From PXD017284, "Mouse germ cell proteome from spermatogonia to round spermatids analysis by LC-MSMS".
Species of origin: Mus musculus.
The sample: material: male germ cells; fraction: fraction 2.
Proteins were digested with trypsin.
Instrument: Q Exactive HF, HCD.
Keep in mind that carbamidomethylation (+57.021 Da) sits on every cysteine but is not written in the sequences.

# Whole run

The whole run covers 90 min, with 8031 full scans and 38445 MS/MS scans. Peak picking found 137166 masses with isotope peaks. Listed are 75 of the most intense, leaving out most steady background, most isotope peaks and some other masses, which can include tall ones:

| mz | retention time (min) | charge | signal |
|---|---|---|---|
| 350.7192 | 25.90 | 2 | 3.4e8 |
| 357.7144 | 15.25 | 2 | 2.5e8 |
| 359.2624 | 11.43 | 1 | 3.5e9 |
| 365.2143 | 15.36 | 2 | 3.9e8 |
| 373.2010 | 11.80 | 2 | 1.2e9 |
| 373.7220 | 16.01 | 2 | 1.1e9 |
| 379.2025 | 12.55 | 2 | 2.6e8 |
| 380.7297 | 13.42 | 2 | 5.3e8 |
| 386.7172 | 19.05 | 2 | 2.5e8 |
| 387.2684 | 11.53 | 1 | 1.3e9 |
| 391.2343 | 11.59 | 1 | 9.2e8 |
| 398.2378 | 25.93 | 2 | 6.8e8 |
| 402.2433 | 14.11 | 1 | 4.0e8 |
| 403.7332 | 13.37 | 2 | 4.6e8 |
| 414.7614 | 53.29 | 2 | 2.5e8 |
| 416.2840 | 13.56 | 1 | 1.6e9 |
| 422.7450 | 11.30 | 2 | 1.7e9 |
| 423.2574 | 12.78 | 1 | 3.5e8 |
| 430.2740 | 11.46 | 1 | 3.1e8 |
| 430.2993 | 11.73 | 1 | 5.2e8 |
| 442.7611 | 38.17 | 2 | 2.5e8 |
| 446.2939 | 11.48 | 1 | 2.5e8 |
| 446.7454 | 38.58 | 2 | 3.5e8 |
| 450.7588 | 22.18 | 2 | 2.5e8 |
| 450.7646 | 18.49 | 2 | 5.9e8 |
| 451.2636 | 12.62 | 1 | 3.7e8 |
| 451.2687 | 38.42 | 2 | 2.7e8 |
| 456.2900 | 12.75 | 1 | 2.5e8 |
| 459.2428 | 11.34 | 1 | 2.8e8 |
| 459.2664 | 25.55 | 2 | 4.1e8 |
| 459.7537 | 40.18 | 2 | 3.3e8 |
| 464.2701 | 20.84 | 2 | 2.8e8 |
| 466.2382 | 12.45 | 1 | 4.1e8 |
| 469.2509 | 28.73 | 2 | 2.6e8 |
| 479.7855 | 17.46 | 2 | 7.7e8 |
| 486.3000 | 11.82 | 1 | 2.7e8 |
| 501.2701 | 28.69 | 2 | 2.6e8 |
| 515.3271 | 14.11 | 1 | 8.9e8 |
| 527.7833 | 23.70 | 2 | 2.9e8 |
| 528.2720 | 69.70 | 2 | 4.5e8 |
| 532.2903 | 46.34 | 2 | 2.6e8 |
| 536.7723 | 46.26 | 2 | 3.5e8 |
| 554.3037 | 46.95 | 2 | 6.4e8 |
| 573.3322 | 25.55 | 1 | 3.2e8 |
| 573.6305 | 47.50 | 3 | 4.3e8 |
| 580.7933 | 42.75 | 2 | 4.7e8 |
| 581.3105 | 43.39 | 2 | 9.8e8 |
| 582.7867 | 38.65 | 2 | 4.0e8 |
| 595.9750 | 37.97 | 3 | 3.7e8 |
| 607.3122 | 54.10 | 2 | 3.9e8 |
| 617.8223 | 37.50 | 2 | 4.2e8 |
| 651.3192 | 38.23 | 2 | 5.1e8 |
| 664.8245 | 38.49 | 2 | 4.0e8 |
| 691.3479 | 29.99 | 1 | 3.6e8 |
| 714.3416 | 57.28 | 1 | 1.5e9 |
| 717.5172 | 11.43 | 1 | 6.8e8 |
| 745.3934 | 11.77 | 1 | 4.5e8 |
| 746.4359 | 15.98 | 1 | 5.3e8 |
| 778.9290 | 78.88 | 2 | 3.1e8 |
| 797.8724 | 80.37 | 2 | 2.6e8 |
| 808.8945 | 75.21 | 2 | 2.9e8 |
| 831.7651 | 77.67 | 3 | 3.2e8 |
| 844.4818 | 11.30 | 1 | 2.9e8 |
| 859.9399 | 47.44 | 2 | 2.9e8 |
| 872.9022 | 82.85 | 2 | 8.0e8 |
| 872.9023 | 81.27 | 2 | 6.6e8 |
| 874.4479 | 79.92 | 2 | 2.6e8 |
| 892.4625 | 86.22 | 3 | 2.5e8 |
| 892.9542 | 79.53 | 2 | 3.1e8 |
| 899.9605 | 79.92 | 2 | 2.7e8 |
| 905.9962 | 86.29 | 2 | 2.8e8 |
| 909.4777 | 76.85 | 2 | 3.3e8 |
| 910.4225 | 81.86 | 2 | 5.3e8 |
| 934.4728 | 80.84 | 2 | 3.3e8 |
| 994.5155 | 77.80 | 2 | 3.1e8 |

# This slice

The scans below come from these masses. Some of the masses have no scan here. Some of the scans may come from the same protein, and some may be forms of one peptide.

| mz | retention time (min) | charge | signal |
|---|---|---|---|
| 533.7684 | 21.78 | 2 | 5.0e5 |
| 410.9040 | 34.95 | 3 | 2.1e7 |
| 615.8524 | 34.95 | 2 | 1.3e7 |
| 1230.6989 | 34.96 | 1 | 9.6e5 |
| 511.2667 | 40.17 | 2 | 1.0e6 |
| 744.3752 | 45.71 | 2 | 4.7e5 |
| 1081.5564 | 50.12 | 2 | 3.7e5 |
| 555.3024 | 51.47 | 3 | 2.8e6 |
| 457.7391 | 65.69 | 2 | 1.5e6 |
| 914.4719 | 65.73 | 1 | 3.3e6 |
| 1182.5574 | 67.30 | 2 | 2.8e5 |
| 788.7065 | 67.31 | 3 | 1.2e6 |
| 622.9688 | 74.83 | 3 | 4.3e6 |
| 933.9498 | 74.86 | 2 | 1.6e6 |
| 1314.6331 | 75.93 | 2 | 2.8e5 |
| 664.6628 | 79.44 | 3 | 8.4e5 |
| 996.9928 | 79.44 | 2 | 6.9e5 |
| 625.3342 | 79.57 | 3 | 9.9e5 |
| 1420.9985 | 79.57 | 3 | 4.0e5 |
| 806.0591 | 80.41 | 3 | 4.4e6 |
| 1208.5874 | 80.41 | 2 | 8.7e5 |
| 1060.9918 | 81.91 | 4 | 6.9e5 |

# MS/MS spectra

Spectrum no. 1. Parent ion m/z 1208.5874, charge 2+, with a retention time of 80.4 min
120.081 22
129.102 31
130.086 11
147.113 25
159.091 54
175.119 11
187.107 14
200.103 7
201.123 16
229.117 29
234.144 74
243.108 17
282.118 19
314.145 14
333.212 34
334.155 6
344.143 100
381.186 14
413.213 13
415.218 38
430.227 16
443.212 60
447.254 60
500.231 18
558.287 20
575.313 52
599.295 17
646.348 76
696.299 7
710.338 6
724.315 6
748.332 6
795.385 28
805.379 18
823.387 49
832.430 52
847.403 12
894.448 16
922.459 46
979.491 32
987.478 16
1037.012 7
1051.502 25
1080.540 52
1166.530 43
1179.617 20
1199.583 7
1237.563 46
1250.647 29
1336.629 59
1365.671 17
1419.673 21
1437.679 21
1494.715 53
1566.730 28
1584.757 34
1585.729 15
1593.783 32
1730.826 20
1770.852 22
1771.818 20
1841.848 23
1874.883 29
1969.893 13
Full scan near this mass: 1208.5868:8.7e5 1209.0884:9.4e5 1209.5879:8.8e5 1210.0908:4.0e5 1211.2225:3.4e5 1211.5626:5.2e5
Peak identities:
147.113: y1
234.144: y2
333.212: y3
447.254: y4
575.313: y5
646.348: y6
832.430: y7
979.491: y8
1080.540: y9
1179.617: y10
1250.647: y11
1365.671: y12
1494.715: y13
1593.783: y14
1730.826: y15
1874.883: y17
987.478: y18 2+
1037.012: y19 2+
229.117: b2
344.143: b3
443.212: b4
599.295: b6
823.387: b8
922.459: b9
1051.502: b10
1166.530: b11
1237.563: b12
1336.629: b13
1437.679: b14
1584.757: b15
1841.848: b17
1969.893: b18
129.102: y1-H2O
130.086: y1-NH3
430.227: y4-NH3
558.287: y5-NH3
805.379: b8-H2O
1419.673: b14-H2O
710.338: b14-H2O 2+
1566.730: b15-H2O
201.123: a2
415.218: a4
1199.583: p-H2O 2+
187.107: int. VS
200.103: int. AQ
243.108: int. QN
282.118: int. GSH
314.145: int. AQN
334.155: int. FW
381.186: int. VGSH
413.213: int. AQNV
120.081: imm(F)
159.091: imm(W)
Leading candidate: VEDVVGSHVEDAVTFWAQNVSK
Confidence: secure
Protein: Serine/threonine-protein kinase 31 (Stk31, Q99MW1)

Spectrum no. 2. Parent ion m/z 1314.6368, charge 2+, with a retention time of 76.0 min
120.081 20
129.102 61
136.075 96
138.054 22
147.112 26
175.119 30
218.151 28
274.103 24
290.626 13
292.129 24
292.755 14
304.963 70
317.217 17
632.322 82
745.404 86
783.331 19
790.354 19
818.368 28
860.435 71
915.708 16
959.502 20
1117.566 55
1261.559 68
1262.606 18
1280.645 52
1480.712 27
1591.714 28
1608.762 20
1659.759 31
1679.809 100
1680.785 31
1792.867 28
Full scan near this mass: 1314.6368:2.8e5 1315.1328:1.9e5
Peak identities:
147.112: y1
218.151: y2
317.217: y3
632.322: y6
745.404: y7
860.435: y8
959.502: y9
1117.566: y11
1280.645: y12
1480.712: y14
1608.762: y15
1679.809: y16
1792.867: y17
129.102: y1-H2O
1262.606: y12-H2O
818.368: b8-H2O
274.103: int. DGT
292.129: int. YQ
136.075: imm(Y)
Leading candidate: ATYQDGTVIAQAEYGTVDIGEEVAK
Confidence: probable
Protein: Serine/threonine-protein kinase 31 (Stk31, Q99MW1)

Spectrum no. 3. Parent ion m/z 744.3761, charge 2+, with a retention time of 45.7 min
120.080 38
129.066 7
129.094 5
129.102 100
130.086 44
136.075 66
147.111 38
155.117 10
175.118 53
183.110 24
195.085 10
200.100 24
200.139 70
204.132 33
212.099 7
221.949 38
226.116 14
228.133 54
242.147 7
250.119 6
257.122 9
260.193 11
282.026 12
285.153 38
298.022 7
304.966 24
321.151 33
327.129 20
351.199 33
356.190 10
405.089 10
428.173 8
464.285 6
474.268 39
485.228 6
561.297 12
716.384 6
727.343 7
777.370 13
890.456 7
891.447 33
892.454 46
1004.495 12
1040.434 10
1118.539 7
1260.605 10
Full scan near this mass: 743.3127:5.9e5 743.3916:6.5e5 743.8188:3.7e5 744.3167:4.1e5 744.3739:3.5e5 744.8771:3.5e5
Peak identities:
147.111: y1
474.268: y4
561.297: y5
777.370: y7
890.456: y8
1004.495: y9
1260.605: y12
228.133: b2
285.153: b3
356.190: b4
129.102: y1-H2O
130.086: y1-NH3
200.139: a2
242.147: int. LGA
257.122: int. GAQ
Leading candidate: NLGAQNLSESPMVK
Confidence: secure
Protein: Parkinson disease protein 7 homolog (Park7, Q99LX0)

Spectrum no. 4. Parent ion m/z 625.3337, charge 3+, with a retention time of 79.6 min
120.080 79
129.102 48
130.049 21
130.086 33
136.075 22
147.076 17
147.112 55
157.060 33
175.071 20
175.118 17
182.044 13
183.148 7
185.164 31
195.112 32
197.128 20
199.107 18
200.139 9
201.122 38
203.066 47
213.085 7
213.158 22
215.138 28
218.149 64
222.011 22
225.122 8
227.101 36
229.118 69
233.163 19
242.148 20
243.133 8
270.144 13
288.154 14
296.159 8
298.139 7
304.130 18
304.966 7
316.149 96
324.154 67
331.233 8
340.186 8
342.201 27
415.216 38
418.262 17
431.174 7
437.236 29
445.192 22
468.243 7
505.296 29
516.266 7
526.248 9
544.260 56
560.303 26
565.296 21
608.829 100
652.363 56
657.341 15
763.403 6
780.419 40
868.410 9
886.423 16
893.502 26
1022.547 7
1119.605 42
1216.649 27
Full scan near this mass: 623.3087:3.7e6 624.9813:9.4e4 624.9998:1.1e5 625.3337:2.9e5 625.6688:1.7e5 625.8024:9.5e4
Peak identities:
147.112: y1
218.149: y2
331.233: y3
418.262: y4
505.296: y5
652.363: y6
780.419: y7
893.502: y8
1022.547: y9
1119.605: y10
560.303: y10 2+
1216.649: y11
608.829: y11 2+
203.066: b2
316.149: b3
415.216: b4
544.260: b5
657.341: b6
129.102: y1-H2O
130.086: y1-NH3
200.139: y2-H2O
201.122: y2-NH3
298.139: b3-H2O
526.248: b5-H2O
175.071: a2
288.154: a3
516.266: a5
185.164: int. IV-CO
195.112: int. PP
199.107: int. PE-CO
213.158: int. IV
215.138: int. EI-CO
225.122: int. EI-H2O
227.101: int. PE
229.118: int. DI
242.148: int. LQ
243.133: int. EI
324.154: int. PPE
340.186: int. EIP
342.201: int. IVE
437.236: int. EIPP
468.243: int. PELQ
565.296: int. PPELQ
120.080: imm(F)
Leading candidate: SDIVEIPPELQFSSIAK with an M+1 precursor
Confidence: secure
Protein: Serine/threonine-protein kinase 31 (Stk31, Q99MW1)

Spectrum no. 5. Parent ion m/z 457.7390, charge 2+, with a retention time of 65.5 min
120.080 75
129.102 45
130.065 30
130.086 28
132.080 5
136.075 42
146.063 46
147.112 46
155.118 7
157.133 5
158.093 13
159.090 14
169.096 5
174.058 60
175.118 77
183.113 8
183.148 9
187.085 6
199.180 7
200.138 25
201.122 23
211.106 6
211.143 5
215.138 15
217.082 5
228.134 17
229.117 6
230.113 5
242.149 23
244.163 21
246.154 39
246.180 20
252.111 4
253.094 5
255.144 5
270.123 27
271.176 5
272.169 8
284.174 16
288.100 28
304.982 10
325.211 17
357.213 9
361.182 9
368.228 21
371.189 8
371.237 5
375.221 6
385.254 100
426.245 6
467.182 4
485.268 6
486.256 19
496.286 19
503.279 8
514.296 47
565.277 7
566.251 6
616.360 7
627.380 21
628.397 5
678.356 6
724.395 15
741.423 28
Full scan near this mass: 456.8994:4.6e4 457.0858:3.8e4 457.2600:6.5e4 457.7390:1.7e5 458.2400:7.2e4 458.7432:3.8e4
Peak identities:
175.118: y1
385.254: y3
514.296: y4
627.380: y5
741.423: y6
174.058: b1
288.100: b2
158.093: y1-NH3
271.176: y2-NH3
368.228: y3-NH3
496.286: y4-H2O
724.395: y6-NH3
146.063: a1
Leading candidate: (ac)-MNLEPLR
Confidence: secure
Protein: Cell division cycle protein 16 homolog (Cdc16, Q8R349)

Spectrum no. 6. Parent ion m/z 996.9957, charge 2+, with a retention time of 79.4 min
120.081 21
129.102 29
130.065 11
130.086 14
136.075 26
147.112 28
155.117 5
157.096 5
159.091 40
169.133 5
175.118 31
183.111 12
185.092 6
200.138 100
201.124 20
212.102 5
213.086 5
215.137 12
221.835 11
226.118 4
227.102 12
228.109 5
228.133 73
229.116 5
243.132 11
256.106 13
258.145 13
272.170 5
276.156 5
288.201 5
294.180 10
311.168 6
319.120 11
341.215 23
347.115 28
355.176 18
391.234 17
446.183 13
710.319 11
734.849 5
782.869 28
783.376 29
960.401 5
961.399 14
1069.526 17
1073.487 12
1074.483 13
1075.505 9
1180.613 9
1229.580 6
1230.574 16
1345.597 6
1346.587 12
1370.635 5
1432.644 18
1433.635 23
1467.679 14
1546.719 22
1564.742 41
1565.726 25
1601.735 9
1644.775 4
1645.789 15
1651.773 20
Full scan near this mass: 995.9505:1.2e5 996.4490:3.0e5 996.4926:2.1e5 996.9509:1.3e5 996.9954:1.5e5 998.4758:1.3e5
Peak identities:
147.112: y1
276.156: y2
1069.526: y8
1370.635: y10
1467.679: y11
1564.742: y12
782.869: y12 2+
1651.773: y13
228.133: b2
341.215: b3
129.102: y1-H2O
130.086: y1-NH3
258.145: y2-H2O
1546.719: y12-H2O
200.138: a2
157.096: int. SP-CO
183.111: int. IS-H2O
185.092: int. SP
201.124: int. IS
229.116: int. EV
120.081: imm(F)
159.091: imm(W)
783.376: y12 2+ isotope
Leading candidate: NIISPPWDFRDFEVEK with an M+1 precursor
Confidence: secure
Protein: Cell division cycle protein 16 homolog (Cdc16, Q8R349)

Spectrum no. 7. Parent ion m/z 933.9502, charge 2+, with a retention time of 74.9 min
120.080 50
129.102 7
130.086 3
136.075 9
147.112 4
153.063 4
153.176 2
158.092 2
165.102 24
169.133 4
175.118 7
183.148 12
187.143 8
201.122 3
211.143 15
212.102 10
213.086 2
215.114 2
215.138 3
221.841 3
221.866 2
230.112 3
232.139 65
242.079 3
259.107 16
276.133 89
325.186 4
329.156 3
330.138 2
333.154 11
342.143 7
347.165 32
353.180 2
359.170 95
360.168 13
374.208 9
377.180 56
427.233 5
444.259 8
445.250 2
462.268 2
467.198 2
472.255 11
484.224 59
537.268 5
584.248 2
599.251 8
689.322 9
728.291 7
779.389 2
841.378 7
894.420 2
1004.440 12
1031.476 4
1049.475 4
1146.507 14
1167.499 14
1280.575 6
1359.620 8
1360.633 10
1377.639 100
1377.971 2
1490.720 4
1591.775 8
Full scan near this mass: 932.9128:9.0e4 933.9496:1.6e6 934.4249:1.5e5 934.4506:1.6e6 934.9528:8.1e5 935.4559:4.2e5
Peak identities:
175.118: y1
232.139: y2
347.165: y3
484.224: y4
599.251: y5
728.291: y6
841.378: y7
1004.440: y8
1167.499: y9
584.248: y9 2+
1280.575: y10
1377.639: y11
689.322: y11 2+
1490.720: y12
1591.775: y13
276.133: b2
377.180: b3
158.092: y1-NH3
215.114: y2-NH3
329.156: y3-H2O
330.138: y3-NH3
467.198: y4-NH3
1359.620: y11-H2O
259.107: b2-NH3
359.170: b3-H2O
472.255: b4-H2O
183.148: int. IP-CO
187.143: int. TI-CO
211.143: int. IP
212.102: int. QT-H2O
215.138: int. TI
230.112: int. QT
374.208: int. PLY
537.268: int. PLYY
779.389: int. PLYYIE
120.080: imm(F)
136.075: imm(Y)
1360.633: y11-H2O isotope
Leading candidate: FQTIPLYYIEDHN(deam)GR
Confidence: secure
Protein: MKIAA0187 protein (Bms1, Q6ZQH0)

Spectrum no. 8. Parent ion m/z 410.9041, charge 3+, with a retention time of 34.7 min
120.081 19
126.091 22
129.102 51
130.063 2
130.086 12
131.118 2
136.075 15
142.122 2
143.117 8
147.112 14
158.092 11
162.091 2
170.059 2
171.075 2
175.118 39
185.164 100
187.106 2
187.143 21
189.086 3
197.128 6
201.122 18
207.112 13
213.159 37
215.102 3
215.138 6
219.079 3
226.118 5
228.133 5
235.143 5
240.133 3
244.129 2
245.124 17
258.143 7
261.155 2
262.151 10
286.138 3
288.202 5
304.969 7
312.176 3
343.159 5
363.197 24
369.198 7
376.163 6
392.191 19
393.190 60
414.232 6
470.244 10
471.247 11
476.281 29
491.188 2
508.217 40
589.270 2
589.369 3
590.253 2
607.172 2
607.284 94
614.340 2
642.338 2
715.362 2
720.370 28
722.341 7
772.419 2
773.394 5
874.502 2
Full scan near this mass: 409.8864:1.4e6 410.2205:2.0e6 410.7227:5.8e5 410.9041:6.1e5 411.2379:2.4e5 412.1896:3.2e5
Peak identities:
175.118: y1
262.151: y2
363.197: y3
476.281: y4
589.369: y5
874.502: y8
642.338: b6
158.092: y1-NH3
245.124: y2-NH3
201.122: a2
Leading candidate: VEKDGLILTSR
Confidence: secure
Protein: Parkinson disease protein 7 homolog (Park7, Q99LX0)

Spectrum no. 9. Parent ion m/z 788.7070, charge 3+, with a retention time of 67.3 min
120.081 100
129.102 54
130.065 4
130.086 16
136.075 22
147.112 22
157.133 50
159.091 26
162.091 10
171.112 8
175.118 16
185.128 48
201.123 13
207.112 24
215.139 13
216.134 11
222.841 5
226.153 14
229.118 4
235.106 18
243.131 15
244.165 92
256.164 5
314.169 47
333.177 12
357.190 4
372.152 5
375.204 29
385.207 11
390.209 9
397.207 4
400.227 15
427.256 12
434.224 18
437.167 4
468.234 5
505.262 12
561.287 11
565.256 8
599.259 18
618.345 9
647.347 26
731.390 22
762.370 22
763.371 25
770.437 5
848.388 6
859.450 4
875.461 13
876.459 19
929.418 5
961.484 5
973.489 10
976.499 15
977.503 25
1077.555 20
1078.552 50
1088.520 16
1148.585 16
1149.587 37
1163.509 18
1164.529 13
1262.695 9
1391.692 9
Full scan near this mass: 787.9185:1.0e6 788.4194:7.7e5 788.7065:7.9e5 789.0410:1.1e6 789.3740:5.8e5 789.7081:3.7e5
Peak identities:
147.112: y1
244.165: y2
375.204: y3
561.287: y4
731.390: y6
859.450: y7
973.489: y8
1088.520: y9
235.106: b2
437.167: b4
565.256: b5
1163.509: b11
129.102: y1-H2O
130.086: y1-NH3
226.153: y2-H2O
207.112: a2
357.190: int. GLW
120.081: imm(F)
159.091: imm(W)
Leading candidate: FSDSKPLGSEDIDNQGLWMPK
Confidence: secure
Protein: MKIAA0187 protein (Bms1, Q6ZQH0)

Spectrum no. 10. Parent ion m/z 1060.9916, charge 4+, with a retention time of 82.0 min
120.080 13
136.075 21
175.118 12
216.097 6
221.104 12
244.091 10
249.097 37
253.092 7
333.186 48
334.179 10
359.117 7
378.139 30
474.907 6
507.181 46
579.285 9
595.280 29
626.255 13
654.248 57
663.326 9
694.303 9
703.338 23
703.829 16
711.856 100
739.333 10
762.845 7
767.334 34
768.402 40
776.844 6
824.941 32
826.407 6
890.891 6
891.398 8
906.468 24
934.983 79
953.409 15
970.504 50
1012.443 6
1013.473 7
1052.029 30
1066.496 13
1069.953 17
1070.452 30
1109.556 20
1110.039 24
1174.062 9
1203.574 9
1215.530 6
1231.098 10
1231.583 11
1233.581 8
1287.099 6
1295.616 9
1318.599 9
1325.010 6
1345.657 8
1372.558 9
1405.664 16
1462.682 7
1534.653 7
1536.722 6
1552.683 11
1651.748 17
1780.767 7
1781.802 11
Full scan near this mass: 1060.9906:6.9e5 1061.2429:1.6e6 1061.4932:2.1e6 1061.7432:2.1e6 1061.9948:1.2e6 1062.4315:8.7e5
Peak identities:
175.118: y1
333.186: y3
595.280: y5
579.285: y10 2+
663.326: y12 2+
711.856: y13 2+
474.907: y13 3+
768.402: y14 2+
824.941: y15 2+
906.468: y16 2+
934.983: y17 2+
970.504: y18 2+
1052.029: y19 2+
1109.556: y20 2+
1174.062: y21 2+
1231.098: y22 2+
1295.616: y23 2+
1013.473: y27 3+
249.097: b2
378.139: b3
507.181: b4
654.248: b5
767.334: b6
953.409: b7
1066.496: b8
1552.683: b12
776.844: b12 2+
1651.748: b13
1780.767: b14
890.891: b14 2+
1012.443: b16 2+
1069.953: b17 2+
216.097: y4-NH3 2+
1405.664: y13-NH3
703.338: y13-NH3 2+
1287.099: y23-NH3 2+
694.303: b11-H2O 2+
1534.653: b12-H2O
221.104: a2
626.255: a5
739.333: a6
244.091: int. EN
253.092: int. HD
359.117: int. NED
120.080: imm(F)
136.075: imm(Y)
891.398: b14 2+ isotope
1070.452: b17 2+ isotope
Leading candidate: (pyro)-QHEEFIWLHDSFVENEDYAGYIIPPAPPRPDFDASR
Confidence: secure
Protein: Sorting nexin-6 (Snx6, Q6P8X1)

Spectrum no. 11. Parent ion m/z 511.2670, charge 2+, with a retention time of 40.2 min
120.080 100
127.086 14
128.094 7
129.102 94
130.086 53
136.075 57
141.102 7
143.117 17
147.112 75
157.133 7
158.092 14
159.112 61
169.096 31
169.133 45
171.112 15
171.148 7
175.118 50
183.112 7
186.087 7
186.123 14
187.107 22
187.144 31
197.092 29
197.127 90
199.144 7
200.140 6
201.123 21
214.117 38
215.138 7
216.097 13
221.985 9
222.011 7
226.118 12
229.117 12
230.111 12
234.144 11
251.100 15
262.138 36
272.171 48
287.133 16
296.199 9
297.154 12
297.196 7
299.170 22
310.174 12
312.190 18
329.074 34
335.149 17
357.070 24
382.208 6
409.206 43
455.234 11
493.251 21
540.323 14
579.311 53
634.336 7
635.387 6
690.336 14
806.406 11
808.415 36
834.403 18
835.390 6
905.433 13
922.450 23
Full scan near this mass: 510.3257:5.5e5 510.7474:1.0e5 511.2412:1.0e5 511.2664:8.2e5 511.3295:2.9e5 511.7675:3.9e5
Peak identities:
147.112: y1
262.138: y2
409.206: y3
579.311: y5
808.415: y7
922.450: y8
214.117: b2
129.102: y1-H2O
130.086: y1-NH3
690.336: y6-NH3
905.433: y8-NH3
197.092: b2-NH3
297.154: b3-H2O
186.123: a2
287.133: int. TQG
299.170: int. QGL
120.080: imm(F)
Leading candidate: VNTQGLFDK
Confidence: secure
Protein: Abnormal spindle-like microcephaly-associated protein homolog (Aspm, Q8CJ27)

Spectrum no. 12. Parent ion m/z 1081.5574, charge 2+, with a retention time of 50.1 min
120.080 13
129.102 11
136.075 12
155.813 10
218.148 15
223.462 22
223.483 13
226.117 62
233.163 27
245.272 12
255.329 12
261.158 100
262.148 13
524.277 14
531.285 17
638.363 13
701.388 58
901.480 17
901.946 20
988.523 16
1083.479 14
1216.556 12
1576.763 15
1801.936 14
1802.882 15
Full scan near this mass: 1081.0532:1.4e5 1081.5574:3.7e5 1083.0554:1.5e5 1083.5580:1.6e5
Peak identities:
218.148: y2
531.285: y5
701.388: y7
988.523: y10
1576.763: y15
261.158: b2
129.102: y1-H2O
233.163: a2
226.117: int. PQ
120.080: imm(F)
Leading candidate: IFVPQTEETQSTVAVNQAAK with an M+1 precursor
Confidence: probable
Protein: Intermembrane lipid transfer protein VPS13B (Vps13b, Q80TY5)

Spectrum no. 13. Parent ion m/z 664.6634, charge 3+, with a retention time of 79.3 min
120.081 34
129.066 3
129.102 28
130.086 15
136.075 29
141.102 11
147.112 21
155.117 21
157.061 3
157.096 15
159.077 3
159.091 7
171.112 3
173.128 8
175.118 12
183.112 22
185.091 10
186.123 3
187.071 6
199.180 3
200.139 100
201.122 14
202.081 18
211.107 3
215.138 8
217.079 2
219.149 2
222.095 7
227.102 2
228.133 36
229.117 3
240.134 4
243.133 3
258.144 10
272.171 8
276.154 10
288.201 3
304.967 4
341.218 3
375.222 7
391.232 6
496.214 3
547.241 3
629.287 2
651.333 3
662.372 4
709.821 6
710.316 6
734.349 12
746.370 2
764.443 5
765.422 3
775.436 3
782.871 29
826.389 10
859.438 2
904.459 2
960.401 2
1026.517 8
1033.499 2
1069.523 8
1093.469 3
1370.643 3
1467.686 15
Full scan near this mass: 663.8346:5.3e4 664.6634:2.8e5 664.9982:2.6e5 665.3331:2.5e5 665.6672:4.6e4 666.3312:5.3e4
Peak identities:
147.112: y1
276.154: y2
375.222: y3
651.333: y5
1069.523: y8
1370.643: y10
1467.686: y11
734.349: y11 2+
782.871: y12 2+
826.389: y13 2+
228.133: b2
341.218: b3
129.102: y1-H2O
130.086: y1-NH3
258.144: y2-H2O
904.459: y7-H2O
211.107: b2-NH3
200.139: a2
157.096: int. SP-CO
173.128: int. IS-CO
183.112: int. IS-H2O
185.091: int. SP
201.122: int. IS
229.117: int. EV
496.214: int. PPWD
120.081: imm(F)
159.091: imm(W)
Leading candidate: NIISPPWDFRDFEVEK
Confidence: secure
Protein: Cell division cycle protein 16 homolog (Cdc16, Q8R349)

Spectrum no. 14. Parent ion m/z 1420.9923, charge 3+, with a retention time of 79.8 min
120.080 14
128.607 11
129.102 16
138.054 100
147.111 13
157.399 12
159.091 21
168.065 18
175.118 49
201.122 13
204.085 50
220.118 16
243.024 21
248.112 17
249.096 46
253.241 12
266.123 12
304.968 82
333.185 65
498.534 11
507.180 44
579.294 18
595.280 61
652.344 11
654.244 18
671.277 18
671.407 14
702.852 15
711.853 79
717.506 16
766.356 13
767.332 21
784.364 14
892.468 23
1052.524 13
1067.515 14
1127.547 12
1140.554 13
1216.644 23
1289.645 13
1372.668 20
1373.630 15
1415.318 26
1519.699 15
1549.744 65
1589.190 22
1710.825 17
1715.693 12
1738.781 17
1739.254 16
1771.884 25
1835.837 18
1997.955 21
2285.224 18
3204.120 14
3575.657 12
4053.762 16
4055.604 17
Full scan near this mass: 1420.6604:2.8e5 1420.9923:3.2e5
Peak identities:
175.118: y1
333.185: y3
595.280: y5
579.294: y10 2+
711.853: y13 2+
1519.699: y27 2+
266.123: b2
671.277: b5
784.364: b6
1140.554: y10-NH3
702.852: y13-H2O 2+
248.112: b2-H2O
249.096: b2-NH3
507.180: b4-NH3
654.244: b5-NH3
766.356: b6-H2O
767.332: b6-NH3
120.080: imm(F)
159.091: imm(W)
Leading candidate: QHEEFIWLHDSFVENEDYAGYIIPPAPPRPDFDASR with an M+3 precursor
Confidence: favoured
Lower-ranked matches: QHEEFIWLHDSFVEN(deam)EDYAGYIIPPAPPRPDFDASR with an M+2 precursor [outside chance]
The 1 Da shift has two readings: isotope or deamidation.
Protein: Sorting nexin-6 (Snx6, Q6P8X1)

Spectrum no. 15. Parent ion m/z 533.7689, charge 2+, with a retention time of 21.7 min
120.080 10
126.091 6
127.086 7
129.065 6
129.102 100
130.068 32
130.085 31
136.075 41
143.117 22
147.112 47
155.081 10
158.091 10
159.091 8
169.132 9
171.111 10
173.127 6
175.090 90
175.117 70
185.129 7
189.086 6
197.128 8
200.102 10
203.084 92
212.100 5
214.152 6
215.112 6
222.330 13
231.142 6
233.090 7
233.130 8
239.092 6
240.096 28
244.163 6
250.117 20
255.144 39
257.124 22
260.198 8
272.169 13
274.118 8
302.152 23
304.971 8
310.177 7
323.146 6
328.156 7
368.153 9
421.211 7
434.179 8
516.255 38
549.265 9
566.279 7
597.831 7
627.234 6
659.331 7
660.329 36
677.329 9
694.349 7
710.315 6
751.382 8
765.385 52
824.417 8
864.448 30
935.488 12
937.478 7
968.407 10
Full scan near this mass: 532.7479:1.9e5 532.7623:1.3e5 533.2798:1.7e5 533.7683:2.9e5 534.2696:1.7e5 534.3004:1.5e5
Peak identities:
147.112: y1
310.177: y2
694.349: y5
765.385: y6
864.448: y7
935.488: y8
203.084: b2
302.152: b3
129.102: y1-H2O
130.085: y1-NH3
421.211: y3-NH3
549.265: y4-NH3
175.090: a2
136.075: imm(Y)
Leading candidate: MAVAQQQYK
Confidence: secure
Protein: Abnormal spindle-like microcephaly-associated protein homolog (Aspm, Q8CJ27)

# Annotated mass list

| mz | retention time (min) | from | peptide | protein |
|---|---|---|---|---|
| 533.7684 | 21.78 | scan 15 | MAVAQQQYK | Aspm |
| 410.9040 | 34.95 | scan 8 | VEKDGLILTSR | Park7 |
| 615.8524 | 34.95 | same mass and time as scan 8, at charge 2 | VEKDGLILTSR | Park7 |
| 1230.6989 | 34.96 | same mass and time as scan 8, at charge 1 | VEKDGLILTSR | Park7 |
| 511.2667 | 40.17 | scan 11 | VNTQGLFDK | Aspm |
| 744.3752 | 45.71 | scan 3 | NLGAQNLSESPMVK | Park7 |
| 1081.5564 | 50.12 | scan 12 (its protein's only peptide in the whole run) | IFVPQTEETQSTVAVNQAAK with an M+1 precursor | Vps13b (rests on one peptide) |
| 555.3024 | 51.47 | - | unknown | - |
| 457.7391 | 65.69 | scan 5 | (ac)-MNLEPLR | Cdc16 |
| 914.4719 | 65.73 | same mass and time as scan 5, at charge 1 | (ac)-MNLEPLR | Cdc16 |
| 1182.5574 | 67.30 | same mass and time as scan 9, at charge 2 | FSDSKPLGSEDIDNQGLWMPK | Bms1 |
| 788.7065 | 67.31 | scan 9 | FSDSKPLGSEDIDNQGLWMPK | Bms1 |
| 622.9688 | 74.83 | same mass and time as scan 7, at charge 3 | FQTIPLYYIEDHN(deam)GR | Bms1 |
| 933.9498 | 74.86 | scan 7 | FQTIPLYYIEDHN(deam)GR | Bms1 |
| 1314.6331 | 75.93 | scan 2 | ATYQDGTVIAQAEYGTVDIGEEVAK | Stk31 |
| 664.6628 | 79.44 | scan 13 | NIISPPWDFRDFEVEK | Cdc16 |
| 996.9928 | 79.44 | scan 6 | NIISPPWDFRDFEVEK with an M+1 precursor | Cdc16 |
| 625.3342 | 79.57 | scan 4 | SDIVEIPPELQFSSIAK with an M+1 precursor | Stk31 |
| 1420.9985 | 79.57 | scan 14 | QHEEFIWLHDSFVENEDYAGYIIPPAPPRPDFDASR with an M+3 precursor (uncertain) | Snx6 |
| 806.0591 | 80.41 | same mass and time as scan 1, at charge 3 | VEDVVGSHVEDAVTFWAQNVSK | Stk31 |
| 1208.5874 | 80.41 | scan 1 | VEDVVGSHVEDAVTFWAQNVSK | Stk31 |
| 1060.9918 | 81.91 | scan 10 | (pyro)-QHEEFIWLHDSFVENEDYAGYIIPPAPPRPDFDASR | Snx6 |

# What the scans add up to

- Scans 1, 2 and 4: 3 peptides of Serine/threonine-protein kinase 31 (Stk31, Q99MW1). These scans cover residues 33-54, 125-141 and 181-205 of its 1018 residues.
- Scans 3 and 8: 2 peptides of Parkinson disease protein 7 homolog (Park7, Q99LX0). These scans cover residues 76-89 and 146-156 of its 189 residues.
- Scans 5, 6 and 13: 2 peptides of Cell division cycle protein 16 homolog (Cdc16, Q8R349). These scans cover residues 1-7 and 557-572 of its 620 residues.
- Scans 7 and 9: 2 peptides of MKIAA0187 protein (Bms1, Q6ZQH0). These scans cover residues 400-420 and 958-972 of its 1287 residues.
- Scans 11 and 15: 2 peptides of Abnormal spindle-like microcephaly-associated protein homolog (Aspm, Q8CJ27). These scans cover residues 1878-1886 and 3057-3065 of its 3122 residues.